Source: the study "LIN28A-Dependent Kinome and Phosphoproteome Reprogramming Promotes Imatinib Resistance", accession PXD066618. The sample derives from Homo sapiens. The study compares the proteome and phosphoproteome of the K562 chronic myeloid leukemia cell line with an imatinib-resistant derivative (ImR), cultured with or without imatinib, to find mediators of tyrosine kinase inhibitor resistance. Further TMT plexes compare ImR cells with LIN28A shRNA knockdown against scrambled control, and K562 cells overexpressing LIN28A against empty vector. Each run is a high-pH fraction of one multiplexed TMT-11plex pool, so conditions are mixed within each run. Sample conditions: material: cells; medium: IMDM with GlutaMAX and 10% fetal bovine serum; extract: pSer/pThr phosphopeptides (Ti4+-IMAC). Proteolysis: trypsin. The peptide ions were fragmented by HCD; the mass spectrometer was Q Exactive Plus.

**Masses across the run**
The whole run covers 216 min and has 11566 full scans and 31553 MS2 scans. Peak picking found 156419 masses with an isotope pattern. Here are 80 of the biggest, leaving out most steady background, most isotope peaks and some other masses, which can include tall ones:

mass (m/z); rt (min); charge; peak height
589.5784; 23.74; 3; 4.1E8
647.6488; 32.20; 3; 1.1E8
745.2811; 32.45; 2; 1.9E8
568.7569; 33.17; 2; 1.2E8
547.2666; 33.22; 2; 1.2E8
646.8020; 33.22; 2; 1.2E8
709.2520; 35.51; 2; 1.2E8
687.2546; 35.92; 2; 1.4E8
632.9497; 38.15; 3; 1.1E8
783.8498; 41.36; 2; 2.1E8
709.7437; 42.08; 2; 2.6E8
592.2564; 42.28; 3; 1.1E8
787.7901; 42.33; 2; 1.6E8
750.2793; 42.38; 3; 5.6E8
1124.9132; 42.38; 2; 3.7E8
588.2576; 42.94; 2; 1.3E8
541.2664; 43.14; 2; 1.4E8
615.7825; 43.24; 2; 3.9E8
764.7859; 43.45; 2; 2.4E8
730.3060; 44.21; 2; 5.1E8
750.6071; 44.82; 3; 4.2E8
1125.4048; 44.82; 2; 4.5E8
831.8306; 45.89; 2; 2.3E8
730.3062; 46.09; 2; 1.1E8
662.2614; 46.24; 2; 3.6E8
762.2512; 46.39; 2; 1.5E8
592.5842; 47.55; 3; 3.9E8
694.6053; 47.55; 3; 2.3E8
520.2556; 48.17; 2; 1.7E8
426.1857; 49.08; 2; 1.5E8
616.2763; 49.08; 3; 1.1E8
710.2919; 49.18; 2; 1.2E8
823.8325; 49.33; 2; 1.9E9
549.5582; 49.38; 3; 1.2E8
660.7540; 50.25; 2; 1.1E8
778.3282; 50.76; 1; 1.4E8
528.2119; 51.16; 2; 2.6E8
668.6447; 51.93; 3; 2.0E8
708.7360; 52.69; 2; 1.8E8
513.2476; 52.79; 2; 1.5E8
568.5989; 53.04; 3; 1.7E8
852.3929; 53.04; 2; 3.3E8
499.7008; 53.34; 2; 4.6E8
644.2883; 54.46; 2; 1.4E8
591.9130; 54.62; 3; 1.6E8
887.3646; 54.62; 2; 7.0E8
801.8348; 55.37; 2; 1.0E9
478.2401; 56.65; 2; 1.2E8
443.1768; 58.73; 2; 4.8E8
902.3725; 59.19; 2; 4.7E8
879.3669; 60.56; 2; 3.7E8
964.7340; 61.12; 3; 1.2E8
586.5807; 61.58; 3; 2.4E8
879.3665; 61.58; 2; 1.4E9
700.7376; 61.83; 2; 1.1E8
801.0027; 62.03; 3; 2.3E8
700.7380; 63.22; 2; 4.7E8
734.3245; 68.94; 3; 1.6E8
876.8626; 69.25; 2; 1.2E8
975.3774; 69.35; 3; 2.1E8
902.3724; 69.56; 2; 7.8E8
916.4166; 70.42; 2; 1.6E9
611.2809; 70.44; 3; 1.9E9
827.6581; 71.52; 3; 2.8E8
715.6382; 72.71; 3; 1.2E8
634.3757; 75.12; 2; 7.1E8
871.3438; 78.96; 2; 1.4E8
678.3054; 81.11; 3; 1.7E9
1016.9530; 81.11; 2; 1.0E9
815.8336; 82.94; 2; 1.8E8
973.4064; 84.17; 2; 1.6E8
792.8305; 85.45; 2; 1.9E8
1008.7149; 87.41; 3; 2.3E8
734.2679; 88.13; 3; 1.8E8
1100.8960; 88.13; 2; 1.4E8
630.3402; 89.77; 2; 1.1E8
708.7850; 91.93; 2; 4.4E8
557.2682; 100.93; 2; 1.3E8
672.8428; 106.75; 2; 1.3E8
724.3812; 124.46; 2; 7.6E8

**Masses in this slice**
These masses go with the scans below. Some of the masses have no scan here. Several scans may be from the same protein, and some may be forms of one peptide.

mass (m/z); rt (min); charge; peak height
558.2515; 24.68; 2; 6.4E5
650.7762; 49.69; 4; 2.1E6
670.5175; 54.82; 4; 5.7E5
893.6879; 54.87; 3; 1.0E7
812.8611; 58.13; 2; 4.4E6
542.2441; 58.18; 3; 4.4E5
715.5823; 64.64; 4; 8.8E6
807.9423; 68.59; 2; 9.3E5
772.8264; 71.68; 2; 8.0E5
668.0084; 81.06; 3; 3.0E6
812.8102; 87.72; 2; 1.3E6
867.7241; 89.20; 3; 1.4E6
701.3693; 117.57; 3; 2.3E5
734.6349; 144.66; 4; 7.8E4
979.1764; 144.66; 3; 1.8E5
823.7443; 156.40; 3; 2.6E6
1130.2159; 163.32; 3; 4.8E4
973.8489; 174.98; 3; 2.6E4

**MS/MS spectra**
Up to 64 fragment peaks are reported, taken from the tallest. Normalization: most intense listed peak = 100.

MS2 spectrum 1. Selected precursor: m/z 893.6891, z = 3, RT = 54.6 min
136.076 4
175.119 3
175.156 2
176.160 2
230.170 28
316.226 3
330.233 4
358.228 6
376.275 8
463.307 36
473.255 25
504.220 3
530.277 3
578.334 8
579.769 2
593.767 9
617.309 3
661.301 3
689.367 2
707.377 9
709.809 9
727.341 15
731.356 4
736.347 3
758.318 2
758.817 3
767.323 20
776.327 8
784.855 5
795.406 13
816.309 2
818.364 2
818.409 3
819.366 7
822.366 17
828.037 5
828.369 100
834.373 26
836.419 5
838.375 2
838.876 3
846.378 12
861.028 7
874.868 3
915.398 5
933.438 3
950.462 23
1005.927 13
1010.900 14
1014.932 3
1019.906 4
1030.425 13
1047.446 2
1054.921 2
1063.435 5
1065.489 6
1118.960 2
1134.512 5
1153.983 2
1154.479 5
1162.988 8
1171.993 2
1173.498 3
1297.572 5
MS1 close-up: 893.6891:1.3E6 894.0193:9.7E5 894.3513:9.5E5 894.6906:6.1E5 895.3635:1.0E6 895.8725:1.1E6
Identified fragments: 136.08 is Y immonium, 230.17 is whole tag, 330.23 is a1+, 358.23 is b1+, 376.28 is y1+, 463.31 is y2+, 473.26 is b2+, 530.28 is b3+, 578.33 is y3+, 593.77 is b9-H2O++, 617.31 is b4+, 689.37 is y4-H2O+, 707.38 is y4+, 731.36 is b5+, 767.32 is y10-H3PO4++, 816.31 is y10++, 818.41 is y5-H2O+, 828.37 is b6-H2O+, 836.42 is y5+, 846.38 is b6+, 861.03 is precursor-H3PO4+++, 915.40 is b7-H2O+, 933.44 is y6-NH3+, 950.46 is y6+, 1030.43 is b8-H2O+, 1054.92 is y16-H3PO4++, 1065.49 is y7+, 1134.51 is y8-H3PO4+
Possible sequences:
#1 [+229.1629]-QN[+0.9840]GSNDSDRY[+79.9663]S[+79.9663]DNEEDSK[+229.1629]	0.90
Protein: Lamina-associated polypeptide 2, isoforms beta/gamma (TMPO, P42167)

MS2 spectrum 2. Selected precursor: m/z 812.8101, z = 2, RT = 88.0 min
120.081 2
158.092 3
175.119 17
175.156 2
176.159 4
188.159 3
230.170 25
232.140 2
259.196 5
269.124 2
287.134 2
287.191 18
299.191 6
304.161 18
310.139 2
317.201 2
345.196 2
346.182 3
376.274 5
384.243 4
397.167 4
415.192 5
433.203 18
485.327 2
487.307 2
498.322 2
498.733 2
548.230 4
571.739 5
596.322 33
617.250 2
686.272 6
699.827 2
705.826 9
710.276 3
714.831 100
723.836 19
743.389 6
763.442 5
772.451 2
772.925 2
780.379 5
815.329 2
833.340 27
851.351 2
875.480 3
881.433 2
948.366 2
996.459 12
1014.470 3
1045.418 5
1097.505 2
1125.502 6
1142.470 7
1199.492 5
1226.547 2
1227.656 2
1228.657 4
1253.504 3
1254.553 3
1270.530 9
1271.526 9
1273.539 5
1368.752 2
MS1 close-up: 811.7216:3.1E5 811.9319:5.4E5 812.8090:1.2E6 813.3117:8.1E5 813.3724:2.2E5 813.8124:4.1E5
Identified fragments: 120.08 is F immonium, 158.09 is y1-NH3+, 175.12 is y1+, 230.17 is whole tag, 259.20 is a1+, 287.13 is y2-NH3+, 287.19 is b1+, 304.16 is y2+, 310.14 is internal-PPD, 384.24 is b2+, 415.19 is y3-H2O+, 433.20 is y3+, 548.23 is y4+, 596.32 is b4+, 617.25 is y5-H3PO4+, 743.39 is b5+
Possible sequences:
#1 [+229.1629]-GPPDFS[+79.9663]S[+79.9663]DEER	0.99
Protein: Lamina-associated polypeptide 2, isoforms beta/gamma (TMPO, P42167)

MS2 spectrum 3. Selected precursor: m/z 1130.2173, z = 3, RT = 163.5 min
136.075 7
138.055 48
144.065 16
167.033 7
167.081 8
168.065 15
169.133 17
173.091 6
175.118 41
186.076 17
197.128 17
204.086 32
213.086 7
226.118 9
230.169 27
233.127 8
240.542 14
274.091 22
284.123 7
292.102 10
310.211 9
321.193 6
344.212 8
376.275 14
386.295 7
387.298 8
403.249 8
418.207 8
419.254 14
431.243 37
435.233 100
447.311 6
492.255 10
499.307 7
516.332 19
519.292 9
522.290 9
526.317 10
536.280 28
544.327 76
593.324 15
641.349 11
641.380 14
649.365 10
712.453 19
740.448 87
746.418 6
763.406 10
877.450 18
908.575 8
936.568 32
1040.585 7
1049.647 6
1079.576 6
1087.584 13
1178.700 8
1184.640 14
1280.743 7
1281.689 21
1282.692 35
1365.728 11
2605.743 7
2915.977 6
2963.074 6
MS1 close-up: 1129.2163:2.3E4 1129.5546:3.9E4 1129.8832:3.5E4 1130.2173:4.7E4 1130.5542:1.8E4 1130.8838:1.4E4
Identified fragments: nothing assigned
Possible sequences: no reliable match

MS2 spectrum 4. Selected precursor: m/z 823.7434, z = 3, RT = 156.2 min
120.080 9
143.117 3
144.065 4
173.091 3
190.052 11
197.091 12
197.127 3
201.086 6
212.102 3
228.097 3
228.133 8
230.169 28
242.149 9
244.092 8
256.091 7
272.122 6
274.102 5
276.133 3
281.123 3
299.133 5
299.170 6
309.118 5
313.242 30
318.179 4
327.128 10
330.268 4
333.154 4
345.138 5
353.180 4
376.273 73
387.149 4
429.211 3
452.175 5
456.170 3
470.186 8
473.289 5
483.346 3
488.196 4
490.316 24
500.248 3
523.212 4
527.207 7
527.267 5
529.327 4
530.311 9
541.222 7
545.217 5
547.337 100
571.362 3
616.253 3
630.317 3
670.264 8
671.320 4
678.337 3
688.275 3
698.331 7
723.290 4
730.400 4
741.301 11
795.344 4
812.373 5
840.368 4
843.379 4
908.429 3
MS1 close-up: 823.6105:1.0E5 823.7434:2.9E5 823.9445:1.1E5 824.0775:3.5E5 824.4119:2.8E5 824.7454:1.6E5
Identified fragments: nothing assigned
Possible sequences: not identified

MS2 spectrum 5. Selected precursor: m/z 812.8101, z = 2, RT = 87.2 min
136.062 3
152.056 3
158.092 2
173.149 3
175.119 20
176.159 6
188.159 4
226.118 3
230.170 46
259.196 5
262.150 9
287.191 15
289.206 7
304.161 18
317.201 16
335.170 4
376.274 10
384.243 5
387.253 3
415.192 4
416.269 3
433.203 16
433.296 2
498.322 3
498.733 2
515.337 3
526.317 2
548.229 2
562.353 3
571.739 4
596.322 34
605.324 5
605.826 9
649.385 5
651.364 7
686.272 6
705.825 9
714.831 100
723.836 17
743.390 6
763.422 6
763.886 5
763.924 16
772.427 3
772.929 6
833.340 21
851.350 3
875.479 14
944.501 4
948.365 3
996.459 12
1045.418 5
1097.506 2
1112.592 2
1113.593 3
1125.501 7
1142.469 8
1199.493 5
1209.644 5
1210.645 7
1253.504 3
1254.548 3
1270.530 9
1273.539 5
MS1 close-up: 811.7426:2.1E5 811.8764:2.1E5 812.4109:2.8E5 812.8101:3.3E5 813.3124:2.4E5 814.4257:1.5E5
The same precursor as scan 2. The peaks in common include scan 2's b1+, b2+, b4+, b5+, y1+, y2+, y3+ and y4+.
Identified fragments: 158.09 is y1-NH3+, 175.12 is y1+, 230.17 is whole tag, 259.20 is a1+, 287.19 is b1+, 304.16 is y2+, 384.24 is b2+, 415.19 is y3-H2O+, 433.20 is y3+, 548.23 is y4+, 596.32 is b4+, 743.39 is b5+
Possible sequences:
#1 [+229.1629]-GPPDFS[+79.9663]S[+79.9663]DEER	0.99
Protein: Lamina-associated polypeptide 2, isoforms beta/gamma (TMPO, P42167)

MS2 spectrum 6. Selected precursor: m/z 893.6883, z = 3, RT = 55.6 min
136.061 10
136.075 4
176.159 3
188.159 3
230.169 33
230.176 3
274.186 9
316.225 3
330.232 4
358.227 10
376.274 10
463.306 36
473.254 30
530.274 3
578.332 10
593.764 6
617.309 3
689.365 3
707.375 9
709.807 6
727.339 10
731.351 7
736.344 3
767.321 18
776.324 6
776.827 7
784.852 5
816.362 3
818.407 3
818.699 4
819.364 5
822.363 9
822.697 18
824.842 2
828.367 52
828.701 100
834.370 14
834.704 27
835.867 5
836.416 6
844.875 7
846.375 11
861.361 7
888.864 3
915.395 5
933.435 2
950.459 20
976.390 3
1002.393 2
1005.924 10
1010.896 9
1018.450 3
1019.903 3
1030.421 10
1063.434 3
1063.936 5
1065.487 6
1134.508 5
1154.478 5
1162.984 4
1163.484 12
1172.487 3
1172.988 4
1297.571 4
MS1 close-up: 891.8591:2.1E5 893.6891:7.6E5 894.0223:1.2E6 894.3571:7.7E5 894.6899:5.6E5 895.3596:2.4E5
The same precursor as scan 1. A modification may sit on another residue here, which would move the fragments between the two sites. Shared peaks include that scan's b3+, y1+, y2+, y3+, y4+, y5+, y6+ and y7+.
Identified fragments: 136.08 is Y immonium, 230.17 is whole tag, 330.23 is a1+, 358.23 is b1+, 376.27 is y1+, 463.31 is y2+, 473.25 is b2+, 530.27 is b3+, 578.33 is y3+, 593.76 is b9-H3PO4++, 689.37 is y4-H2O+, 707.38 is y4+, 767.32 is y10-H2O++, 776.32 is y10++, 776.83 is y10++ 13C, 818.41 is y5-H2O+, 824.84 is y11-H2O++, 828.37 is b6-H3PO4+, 836.42 is y5+, 915.40 is b7-H3PO4+, 933.44 is y6-NH3+, 950.46 is y6+, 1030.42 is b8-H3PO4+, 1065.49 is y7+, 1134.51 is y8-H2O+
Possible sequences:
#1 [+229.1629]-QN[+0.9840]GS[+79.9663]NDSDRY[+79.9663]SDNEEDSK[+229.1629]	0.90
Protein: Lamina-associated polypeptide 2, isoforms beta/gamma (TMPO, P42167)

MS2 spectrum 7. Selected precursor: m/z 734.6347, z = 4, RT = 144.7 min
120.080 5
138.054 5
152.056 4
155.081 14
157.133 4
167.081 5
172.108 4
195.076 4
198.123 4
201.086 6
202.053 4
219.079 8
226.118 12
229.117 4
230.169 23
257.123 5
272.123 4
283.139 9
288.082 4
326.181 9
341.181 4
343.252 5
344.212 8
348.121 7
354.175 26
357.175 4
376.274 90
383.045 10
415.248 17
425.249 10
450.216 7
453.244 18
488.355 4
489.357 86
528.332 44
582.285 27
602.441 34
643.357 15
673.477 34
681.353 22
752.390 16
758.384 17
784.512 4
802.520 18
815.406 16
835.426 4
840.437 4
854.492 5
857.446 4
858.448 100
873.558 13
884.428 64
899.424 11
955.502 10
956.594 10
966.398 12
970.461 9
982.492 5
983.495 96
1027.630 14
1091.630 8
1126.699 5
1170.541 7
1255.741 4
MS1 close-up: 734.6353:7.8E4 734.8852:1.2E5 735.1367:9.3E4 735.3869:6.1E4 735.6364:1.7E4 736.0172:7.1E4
Identified fragments: 226.12 is internal-PGA, 230.17 is whole tag, 257.12 is internal-GAGA, 272.12 is internal-AEA, 283.14 is internal-PGAG, 288.08 is internal-DDG, 344.21 is b1+, 348.12 is internal-M[+15.9949]AE, 354.18 is internal-PGAGA, 357.18 is internal-GAVE, 376.27 is y1+, 415.25 is b2+, 453.24 is internal-PGAGAV, 489.36 is y2+, 528.33 is b3+, 602.44 is y3+, 643.36 is b4+, 673.48 is y4+, 758.38 is b5+, 784.51 is y5-H2O+, 802.52 is y5+, 815.41 is b6+, 873.56 is y6+, 956.59 is y7-CH4SO+, 966.40 is b7+, 1027.63 is y8-CH4SO+, 1091.63 is y8+, 1126.70 is y9-CH4SO+, 1255.74 is y10-CH4SO+
Possible sequences:
#1 [+229.1629]-NAIDDGC[+47.9847]VVPGAGAVEVAM[+15.9949]AEALIK[+229.1629]	0.90
Protein: T-complex protein 1 subunit zeta (CCT6A, P40227)

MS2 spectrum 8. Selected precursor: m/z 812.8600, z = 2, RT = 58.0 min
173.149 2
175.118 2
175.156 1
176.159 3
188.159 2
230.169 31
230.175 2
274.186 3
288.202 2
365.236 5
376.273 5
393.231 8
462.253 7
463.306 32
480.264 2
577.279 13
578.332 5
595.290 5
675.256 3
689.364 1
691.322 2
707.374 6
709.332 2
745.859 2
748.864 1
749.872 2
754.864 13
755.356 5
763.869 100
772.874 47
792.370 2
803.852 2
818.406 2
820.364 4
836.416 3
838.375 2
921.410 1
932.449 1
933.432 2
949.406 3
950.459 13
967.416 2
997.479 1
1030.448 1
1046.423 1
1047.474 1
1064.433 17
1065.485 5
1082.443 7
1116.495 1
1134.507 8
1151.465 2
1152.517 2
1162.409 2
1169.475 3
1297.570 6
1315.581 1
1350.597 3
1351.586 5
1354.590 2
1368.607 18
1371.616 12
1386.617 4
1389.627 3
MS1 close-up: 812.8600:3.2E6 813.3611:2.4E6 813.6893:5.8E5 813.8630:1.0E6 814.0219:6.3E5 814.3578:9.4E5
Relative to scan 6, this peptide measures about 1054.34 Da lighter. Shared peaks include scan 6's y1+, y2+, y3+, y4+, y5+, y6+ and y7+.
Identified fragments: 230.17 is whole tag, 365.24 is a1+, 376.27 is y1+, 393.23 is b1+, 462.25 is b2-H3PO4+, 463.31 is y2+, 577.28 is b3-H3PO4+, 578.33 is y3+, 675.26 is b3+, 689.36 is y4-H2O+, 691.32 is b4-H3PO4+, 707.37 is y4+, 763.87 is precursor-H3PO4++, 803.85 is precursor-H2O++, 818.41 is y5-H2O+, 820.36 is b5-H3PO4+, 836.42 is y5+, 932.45 is y6-H2O+, 933.43 is y6-NH3+, 949.41 is b6-H3PO4+, 950.46 is y6+, 1047.47 is y7-H2O+, 1064.43 is b7-H3PO4+, 1065.49 is y7+, 1134.51 is y8-H3PO4+, 1151.47 is b8-H3PO4+, 1162.41 is b7+
Possible sequences:
#1 [+229.1629]-YS[+79.9663]DNEEDSK[+229.1629]	0.99
Protein: Lamina-associated polypeptide 2, isoforms beta/gamma (TMPO, P42167)

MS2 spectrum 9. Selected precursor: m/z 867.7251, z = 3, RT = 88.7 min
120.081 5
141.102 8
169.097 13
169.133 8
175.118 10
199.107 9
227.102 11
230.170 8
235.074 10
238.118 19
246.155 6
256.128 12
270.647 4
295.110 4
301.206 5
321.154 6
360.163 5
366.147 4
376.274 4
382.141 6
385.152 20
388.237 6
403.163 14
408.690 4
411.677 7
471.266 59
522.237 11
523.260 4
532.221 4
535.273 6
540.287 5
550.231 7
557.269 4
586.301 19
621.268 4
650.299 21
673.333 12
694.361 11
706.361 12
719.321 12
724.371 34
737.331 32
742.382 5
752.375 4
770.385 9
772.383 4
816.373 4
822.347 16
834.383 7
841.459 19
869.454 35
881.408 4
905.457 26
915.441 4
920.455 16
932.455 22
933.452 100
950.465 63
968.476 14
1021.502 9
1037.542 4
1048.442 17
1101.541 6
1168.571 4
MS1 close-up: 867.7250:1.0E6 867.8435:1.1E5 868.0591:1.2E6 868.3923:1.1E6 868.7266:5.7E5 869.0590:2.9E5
Identified fragments: 120.08 is F immonium, 141.10 is internal-PA-CO, 169.10 is internal-PA, 175.12 is y1+, 199.11 is internal-PE-CO, 227.10 is internal-PE, 230.17 is whole tag, 235.07 is internal-SM[+15.9949], 238.12 is internal-PAS-H2O, 246.16 is y2+, 256.13 is internal-PAS, 270.65 is y6-H3PO4++, 295.11 is internal-M[+15.9949]F, 366.15 is internal-M[+15.9949]FA, 382.14 is internal-SM[+15.9949]F, 388.24 is b2+, 403.16 is y8-NH3++, 411.68 is y8++, 471.27 is y5+, 535.27 is b3+, 540.29 is y6-H3PO4+, 550.23 is internal-PASM[+15.9949]F, 586.30 is b4-CH4SO+, 621.27 is internal-PASM[+15.9949]FA, 650.30 is b4+, 673.33 is b5-CH4SO+, 719.32 is b5-H2O+, 724.37 is y8-H3PO4+, 737.33 is b5+, 770.39 is b6-CH4SO+, 816.37 is b6-H2O+, 822.35 is y8+, 834.38 is b6+, 869.45 is b7-CH4SO+, 905.46 is a7+, 915.44 is b7-H2O+, 933.45 is b7+, 950.47 is y10-H3PO4+, 1021.50 is y11-H3PO4+, 1037.54 is b9-CH4SO+, 1048.44 is y10+, 1101.54 is b9+, 1168.57 is y12-H3PO4+
Possible sequences:
#1 [+229.1629]-SAM[+15.9949]DSPVPASM[+15.9949]FAPEPSS[+79.9663]PGAAR	0.98
Protein: GTP-binding protein 1 (GTPBP1, O00178)

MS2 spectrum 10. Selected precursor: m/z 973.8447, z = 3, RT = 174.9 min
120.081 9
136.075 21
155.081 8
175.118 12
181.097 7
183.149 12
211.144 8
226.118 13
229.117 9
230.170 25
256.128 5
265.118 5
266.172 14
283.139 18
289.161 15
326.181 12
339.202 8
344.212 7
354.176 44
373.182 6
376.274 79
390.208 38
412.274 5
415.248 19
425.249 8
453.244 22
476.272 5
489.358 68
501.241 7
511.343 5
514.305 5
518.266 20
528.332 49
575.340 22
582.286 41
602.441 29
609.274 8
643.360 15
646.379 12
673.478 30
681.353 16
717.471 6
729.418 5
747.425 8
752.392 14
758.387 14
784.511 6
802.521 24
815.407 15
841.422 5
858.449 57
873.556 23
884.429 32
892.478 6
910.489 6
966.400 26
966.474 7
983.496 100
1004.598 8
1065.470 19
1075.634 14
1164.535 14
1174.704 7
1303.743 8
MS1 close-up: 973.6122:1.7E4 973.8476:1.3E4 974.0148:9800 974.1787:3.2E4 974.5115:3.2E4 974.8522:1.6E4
Against scan 7, this peptide measures about 16.00 Da lighter. Shared peaks include scan 7's b6+, b7+, y1+, y2+, y3+, y4+, y5+ and y6+. Shifted by that mass: scan 7's y8+ to 1075.63.
Identified fragments: 155.08 is internal-PG, 226.12 is internal-PGA, 229.12 is internal-ID, 230.17 is whole tag, 283.14 is internal-PGAG, 344.21 is b1+, 354.18 is internal-PGAGA, 376.27 is y1+, 415.25 is b2+, 453.24 is internal-PGAGAV, 489.36 is y2+, 528.33 is b3+, 602.44 is y3+, 643.36 is b4+, 673.48 is y4+, 758.39 is b5+, 784.51 is y5-H2O+, 802.52 is y5+, 815.41 is b6+, 873.56 is y6+, 966.40 is b7+, 1004.60 is y7+, 1065.47 is b8+, 1075.63 is y8+, 1164.54 is b9+, 1174.70 is y9+, 1303.74 is y10+
Possible sequences:
#1 [+229.1629]-NAIDDGC[+47.9847]VVPGAGAVEVAMAEALIK[+229.1629]	0.90
Protein: T-complex protein 1 subunit zeta (CCT6A, P40227)

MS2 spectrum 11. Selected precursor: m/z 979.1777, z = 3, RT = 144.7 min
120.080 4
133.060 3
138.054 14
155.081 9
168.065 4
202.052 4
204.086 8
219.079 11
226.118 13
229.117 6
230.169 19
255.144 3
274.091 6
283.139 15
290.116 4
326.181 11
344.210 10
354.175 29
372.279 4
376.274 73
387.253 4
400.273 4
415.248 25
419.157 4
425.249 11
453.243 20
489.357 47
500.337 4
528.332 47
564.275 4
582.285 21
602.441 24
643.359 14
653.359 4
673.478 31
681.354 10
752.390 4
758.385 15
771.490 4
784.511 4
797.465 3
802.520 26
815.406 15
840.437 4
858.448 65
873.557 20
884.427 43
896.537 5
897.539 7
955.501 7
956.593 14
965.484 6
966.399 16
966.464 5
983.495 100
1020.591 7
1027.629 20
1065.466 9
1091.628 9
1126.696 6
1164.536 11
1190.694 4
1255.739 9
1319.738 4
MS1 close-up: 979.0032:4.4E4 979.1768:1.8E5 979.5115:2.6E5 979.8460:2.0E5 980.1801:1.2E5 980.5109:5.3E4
The same neutral mass as scan 7, at another charge and at about the same time. Recurring here: that scan's b7+, y1+, y2+, y3+, y4+, y5+, y6+ and y8+.
Identified fragments: 155.08 is internal-PG, 219.08 is internal-AM[+15.9949], 226.12 is internal-PGA, 229.12 is internal-ID, 230.17 is whole tag, 283.14 is internal-PGAG, 290.12 is internal-AM[+15.9949]A, 344.21 is b1+, 354.18 is internal-PGAGA, 376.27 is y1+, 387.25 is a2+, 415.25 is b2+, 419.16 is internal-AM[+15.9949]AE, 453.24 is internal-PGAGAV, 489.36 is y2+, 500.34 is a3+, 528.33 is b3+, 602.44 is y3+, 643.36 is b4+, 673.48 is y4+, 758.39 is b5+, 784.51 is y5-H2O+, 802.52 is y5+, 815.41 is b6+, 873.56 is y6+, 956.59 is y7-CH4SO+, 966.40 is b7+, 1020.59 is y7+, 1027.63 is y8-CH4SO+, 1065.47 is b8+, 1091.63 is y8+, 1126.70 is y9-CH4SO+, 1164.54 is b9+, 1190.69 is y9+, 1255.74 is y10-CH4SO+, 1319.74 is y10+
Possible sequences:
#1 [+229.1629]-NAIDDGC[+47.9847]VVPGAGAVEVAM[+15.9949]AEALIK[+229.1629]	0.90
Protein: T-complex protein 1 subunit zeta (CCT6A, P40227)

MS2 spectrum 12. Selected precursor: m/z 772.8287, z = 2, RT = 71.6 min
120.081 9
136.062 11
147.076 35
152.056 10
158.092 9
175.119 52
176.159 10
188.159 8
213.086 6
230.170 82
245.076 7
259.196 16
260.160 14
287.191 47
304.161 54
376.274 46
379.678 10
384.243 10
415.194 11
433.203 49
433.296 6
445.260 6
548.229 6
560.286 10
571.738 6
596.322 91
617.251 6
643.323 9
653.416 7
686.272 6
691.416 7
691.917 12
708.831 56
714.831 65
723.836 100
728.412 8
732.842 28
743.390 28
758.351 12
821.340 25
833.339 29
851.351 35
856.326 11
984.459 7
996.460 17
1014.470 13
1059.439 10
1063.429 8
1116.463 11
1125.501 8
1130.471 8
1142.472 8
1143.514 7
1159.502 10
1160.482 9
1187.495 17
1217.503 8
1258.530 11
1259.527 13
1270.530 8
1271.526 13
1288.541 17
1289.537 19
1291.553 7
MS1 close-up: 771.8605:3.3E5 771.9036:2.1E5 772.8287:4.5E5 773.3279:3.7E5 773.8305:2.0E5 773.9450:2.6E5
Relative to scan 2, this peptide measures about 79.96 Da lighter. Shared peaks include that scan's b1+, b2+, b4+, b5+, y1+, y2+, y3+ and y4+.
Identified fragments: 120.08 is F immonium, 158.09 is y1-NH3+, 175.12 is y1+, 213.09 is internal-PD, 230.17 is whole tag, 245.08 is internal-DE, 259.20 is a1+, 287.19 is b1+, 304.16 is y2+, 384.24 is b2+, 415.19 is y3-H2O+, 433.20 is y3+, 548.23 is y4+, 596.32 is b4+, 617.25 is y5-H3PO4+, 723.84 is precursor-H3PO4++, 743.39 is b5+, 851.35 is y7-H3PO4+, 1014.47 is b8-H3PO4+, 1063.43 is y9-H3PO4+, 1143.51 is b9-H3PO4+, 1160.48 is y10-H3PO4+
Possible sequences:
#1 [+229.1629]-GPPDFSS[+79.9663]DEER	0.85
#2 [+229.1629]-GPPDFS[+79.9663]SDEER	0.10
Protein: Lamina-associated polypeptide 2, isoforms beta/gamma (TMPO, P42167)

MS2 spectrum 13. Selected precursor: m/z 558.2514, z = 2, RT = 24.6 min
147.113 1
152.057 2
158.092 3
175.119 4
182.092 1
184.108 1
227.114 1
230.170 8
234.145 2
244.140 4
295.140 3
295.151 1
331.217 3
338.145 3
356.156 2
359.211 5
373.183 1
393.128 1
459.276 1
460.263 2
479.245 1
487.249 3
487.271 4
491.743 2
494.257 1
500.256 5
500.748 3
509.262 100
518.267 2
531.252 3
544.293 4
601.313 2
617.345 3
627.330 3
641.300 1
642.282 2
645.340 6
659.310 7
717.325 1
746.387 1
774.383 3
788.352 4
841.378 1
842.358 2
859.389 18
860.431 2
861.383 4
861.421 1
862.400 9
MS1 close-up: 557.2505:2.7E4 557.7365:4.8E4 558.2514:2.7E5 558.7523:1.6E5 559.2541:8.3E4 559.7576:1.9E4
Identified fragments: 158.09 is y1-NH3+, 175.12 is y1+, 230.17 is whole tag, 244.14 is y2-H3PO4+, 331.22 is a1+, 359.21 is b1+, 373.18 is y3-H3PO4+, 459.28 is a2+, 487.27 is b2+, 509.26 is precursor-H3PO4++, 531.25 is y5-H3PO4+, 544.29 is b3+, 617.35 is a4+, 627.33 is b4-H2O+, 645.34 is b4+, 659.31 is y6-H3PO4+, 746.39 is a5+, 774.38 is b5+
Possible sequences:
#1 [+229.1629]-EQGTES[+79.9663]R	0.90
Protein: Lamina-associated polypeptide 2, isoforms beta/gamma (TMPO, P42167)

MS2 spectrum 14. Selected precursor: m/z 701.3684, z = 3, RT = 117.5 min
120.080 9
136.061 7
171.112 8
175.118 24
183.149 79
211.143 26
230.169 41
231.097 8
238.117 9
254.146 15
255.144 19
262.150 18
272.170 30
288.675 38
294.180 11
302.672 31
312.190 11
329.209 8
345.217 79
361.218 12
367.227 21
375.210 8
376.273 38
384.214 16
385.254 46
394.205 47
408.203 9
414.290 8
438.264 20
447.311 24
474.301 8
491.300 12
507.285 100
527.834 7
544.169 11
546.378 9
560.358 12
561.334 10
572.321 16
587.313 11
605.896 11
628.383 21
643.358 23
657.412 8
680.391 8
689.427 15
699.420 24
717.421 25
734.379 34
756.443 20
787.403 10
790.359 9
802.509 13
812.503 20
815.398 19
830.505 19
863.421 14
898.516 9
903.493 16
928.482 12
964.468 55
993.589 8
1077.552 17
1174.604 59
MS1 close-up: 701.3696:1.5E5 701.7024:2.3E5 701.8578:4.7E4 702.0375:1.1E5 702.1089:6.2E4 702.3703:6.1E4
Identified fragments: 120.08 is F immonium, 175.12 is y1+, 183.15 is internal-PI-CO, 211.14 is internal-PI, 230.17 is whole tag, 231.10 is internal-TE, 254.15 is b3-H3PO4++, 255.14 is y2-NH3+, 272.17 is y2+, 294.18 is internal-PIT-H2O, 302.67 is b4-H3PO4++, 312.19 is internal-PIT, 367.23 is b1+, 385.25 is y3+, 408.20 is b5++, 438.26 is b2+, 507.29 is b3-H3PO4+, 587.31 is y5+, 717.42 is b5-H3PO4+, 734.38 is y6+, 787.40 is a5+, 815.40 is b5+, 830.51 is b6-H3PO4+, 863.42 is y7+, 928.48 is b6+, 964.47 is y8+, 1077.55 is y9+, 1174.60 is y10+
Possible sequences:
#1 [+229.1629]-HAS[+79.9663]PILPITEFSDIPR	0.99
Protein: Lamina-associated polypeptide 2, isoforms beta/gamma (TMPO, P42167)

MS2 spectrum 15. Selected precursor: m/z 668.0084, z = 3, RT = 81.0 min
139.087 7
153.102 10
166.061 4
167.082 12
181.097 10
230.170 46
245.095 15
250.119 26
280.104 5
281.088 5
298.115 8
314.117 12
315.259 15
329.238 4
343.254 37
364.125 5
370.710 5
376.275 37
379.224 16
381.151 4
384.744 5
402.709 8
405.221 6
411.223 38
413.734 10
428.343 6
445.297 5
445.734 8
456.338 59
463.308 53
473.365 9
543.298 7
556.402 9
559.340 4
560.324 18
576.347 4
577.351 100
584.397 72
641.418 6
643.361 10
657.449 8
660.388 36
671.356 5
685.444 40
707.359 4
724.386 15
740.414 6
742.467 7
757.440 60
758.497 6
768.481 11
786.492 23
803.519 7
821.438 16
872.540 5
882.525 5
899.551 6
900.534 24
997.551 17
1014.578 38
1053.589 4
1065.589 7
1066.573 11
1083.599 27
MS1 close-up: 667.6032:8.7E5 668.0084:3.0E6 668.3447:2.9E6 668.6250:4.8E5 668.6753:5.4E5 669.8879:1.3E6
Identified fragments: 230.17 is whole tag, 245.10 is internal-PM[+15.9949], 315.26 is a1+, 343.25 is b1+, 376.28 is y1+, 379.22 is y5-CH4SO++, 402.71 is y5-NH3++, 411.22 is y5++, 428.34 is a2+, 445.30 is y2-H2O+, 445.73 is y6-H3PO4++, 456.34 is b2+, 463.31 is y2+, 556.40 is a3+, 559.34 is y3-H2O+, 560.32 is y3-NH3+, 577.35 is y3+, 584.40 is b3+, 657.45 is a4+, 660.39 is y4-CH4SO+, 685.44 is b4+, 707.36 is y4-NH3+, 724.39 is y4+, 757.44 is y5-CH4SO+, 758.50 is a5+, 768.48 is b5-H2O+, 786.49 is b5+, 821.44 is y5+, 872.54 is a6+, 882.53 is b6-H2O+, 900.53 is b6+, 997.55 is b7-NH3+, 1014.58 is b7+, 1083.60 is b8-H3PO4+
Possible sequences:
#1 [+229.1629]-LLQTTNNS[+79.9663]PM[+15.9949]NSK[+229.1629]	0.99
Protein: GTP-binding protein 1 (GTPBP1, O00178)

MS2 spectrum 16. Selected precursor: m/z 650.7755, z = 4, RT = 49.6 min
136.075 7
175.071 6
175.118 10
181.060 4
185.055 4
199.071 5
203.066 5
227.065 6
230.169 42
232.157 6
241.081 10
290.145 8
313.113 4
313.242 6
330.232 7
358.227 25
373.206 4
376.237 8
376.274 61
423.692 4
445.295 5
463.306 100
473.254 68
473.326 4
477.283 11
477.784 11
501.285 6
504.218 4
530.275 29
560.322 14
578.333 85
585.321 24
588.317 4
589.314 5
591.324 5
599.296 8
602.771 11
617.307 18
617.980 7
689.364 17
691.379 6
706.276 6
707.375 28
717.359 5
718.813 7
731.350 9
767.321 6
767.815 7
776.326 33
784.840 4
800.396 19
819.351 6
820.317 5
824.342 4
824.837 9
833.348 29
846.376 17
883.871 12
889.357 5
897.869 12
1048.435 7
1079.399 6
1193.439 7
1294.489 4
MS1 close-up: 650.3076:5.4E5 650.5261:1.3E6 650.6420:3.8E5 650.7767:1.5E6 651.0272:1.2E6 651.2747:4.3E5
Identified fragments: 136.08 is Y immonium, 175.07 is internal-DS-CO, 185.06 is internal-DS-H2O, 203.07 is internal-DS, 230.17 is whole tag, 232.16 is y2++, 330.23 is a1+, 358.23 is b1+, 376.27 is y1+, 445.30 is y2-H2O+, 463.31 is y2+, 473.25 is b2+, 530.28 is b3+, 560.32 is y3-H2O+, 578.33 is y3+, 589.31 is a4+, 599.30 is b4-H2O+, 602.77 is b9++, 617.31 is b4+, 689.36 is y4-H2O+, 707.38 is y4+, 731.35 is b5+, 767.32 is y10-H2O++, 776.33 is y10++, 824.84 is y11-H2O++, 846.38 is b6+, 1048.44 is b8+
Possible sequences:
#1 [+229.1629]-QN[+0.9840]GSNDSDRY[+79.9663]SDNEEDSK[+229.1629] isolated at M+1	0.90
Protein: Lamina-associated polypeptide 2, isoforms beta/gamma (TMPO, P42167)

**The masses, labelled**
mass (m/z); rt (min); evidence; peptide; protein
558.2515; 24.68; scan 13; [+229.1629]-EQGTES[+79.9663]R; TMPO
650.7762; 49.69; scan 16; [+229.1629]-QN[+0.9840]GSNDSDRY[+79.9663]SDNEEDSK[+229.1629] isolated at M+1; TMPO
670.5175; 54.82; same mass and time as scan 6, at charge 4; [+229.1629]-QN[+0.9840]GS[+79.9663]NDSDRY[+79.9663]SDNEEDSK[+229.1629]; TMPO
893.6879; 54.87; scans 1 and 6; [+229.1629]-QN[+0.9840]GS[+79.9663]NDSDRY[+79.9663]SDNEEDSK[+229.1629]; TMPO
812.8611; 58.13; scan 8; [+229.1629]-YS[+79.9663]DNEEDSK[+229.1629]; TMPO
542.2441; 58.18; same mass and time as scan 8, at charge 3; [+229.1629]-YS[+79.9663]DNEEDSK[+229.1629]; TMPO
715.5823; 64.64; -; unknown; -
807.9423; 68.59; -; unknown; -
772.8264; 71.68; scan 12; [+229.1629]-GPPDFSS[+79.9663]DEER (site uncertain); TMPO
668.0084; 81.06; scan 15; [+229.1629]-LLQTTNNS[+79.9663]PM[+15.9949]NSK[+229.1629]; GTPBP1
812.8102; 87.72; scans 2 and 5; [+229.1629]-GPPDFS[+79.9663]S[+79.9663]DEER; TMPO
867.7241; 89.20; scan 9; [+229.1629]-SAM[+15.9949]DSPVPASM[+15.9949]FAPEPSS[+79.9663]PGAAR; GTPBP1
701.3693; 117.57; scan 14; [+229.1629]-HAS[+79.9663]PILPITEFSDIPR; TMPO
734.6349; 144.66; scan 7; [+229.1629]-NAIDDGC[+47.9847]VVPGAGAVEVAM[+15.9949]AEALIK[+229.1629]; CCT6A
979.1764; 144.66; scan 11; [+229.1629]-NAIDDGC[+47.9847]VVPGAGAVEVAM[+15.9949]AEALIK[+229.1629]; CCT6A
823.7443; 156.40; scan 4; unknown; -
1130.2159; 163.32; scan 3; unknown; -
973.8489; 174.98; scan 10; [+229.1629]-NAIDDGC[+47.9847]VVPGAGAVEVAMAEALIK[+229.1629]; CCT6A

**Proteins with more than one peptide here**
- Scans 1, 2, 5, 6, 8, 12, 13, 14 and 16: 5 peptides of Lamina-associated polypeptide 2, isoforms beta/gamma (TMPO, P42167). These scans cover residues 61-71, 151-157, 174-191 and 304-319 of its 454 residues.
- Scans 9 and 15: 2 peptides of GTP-binding protein 1 (GTPBP1, O00178). These scans cover residues 8-30 and 573-585 of its 669 residues.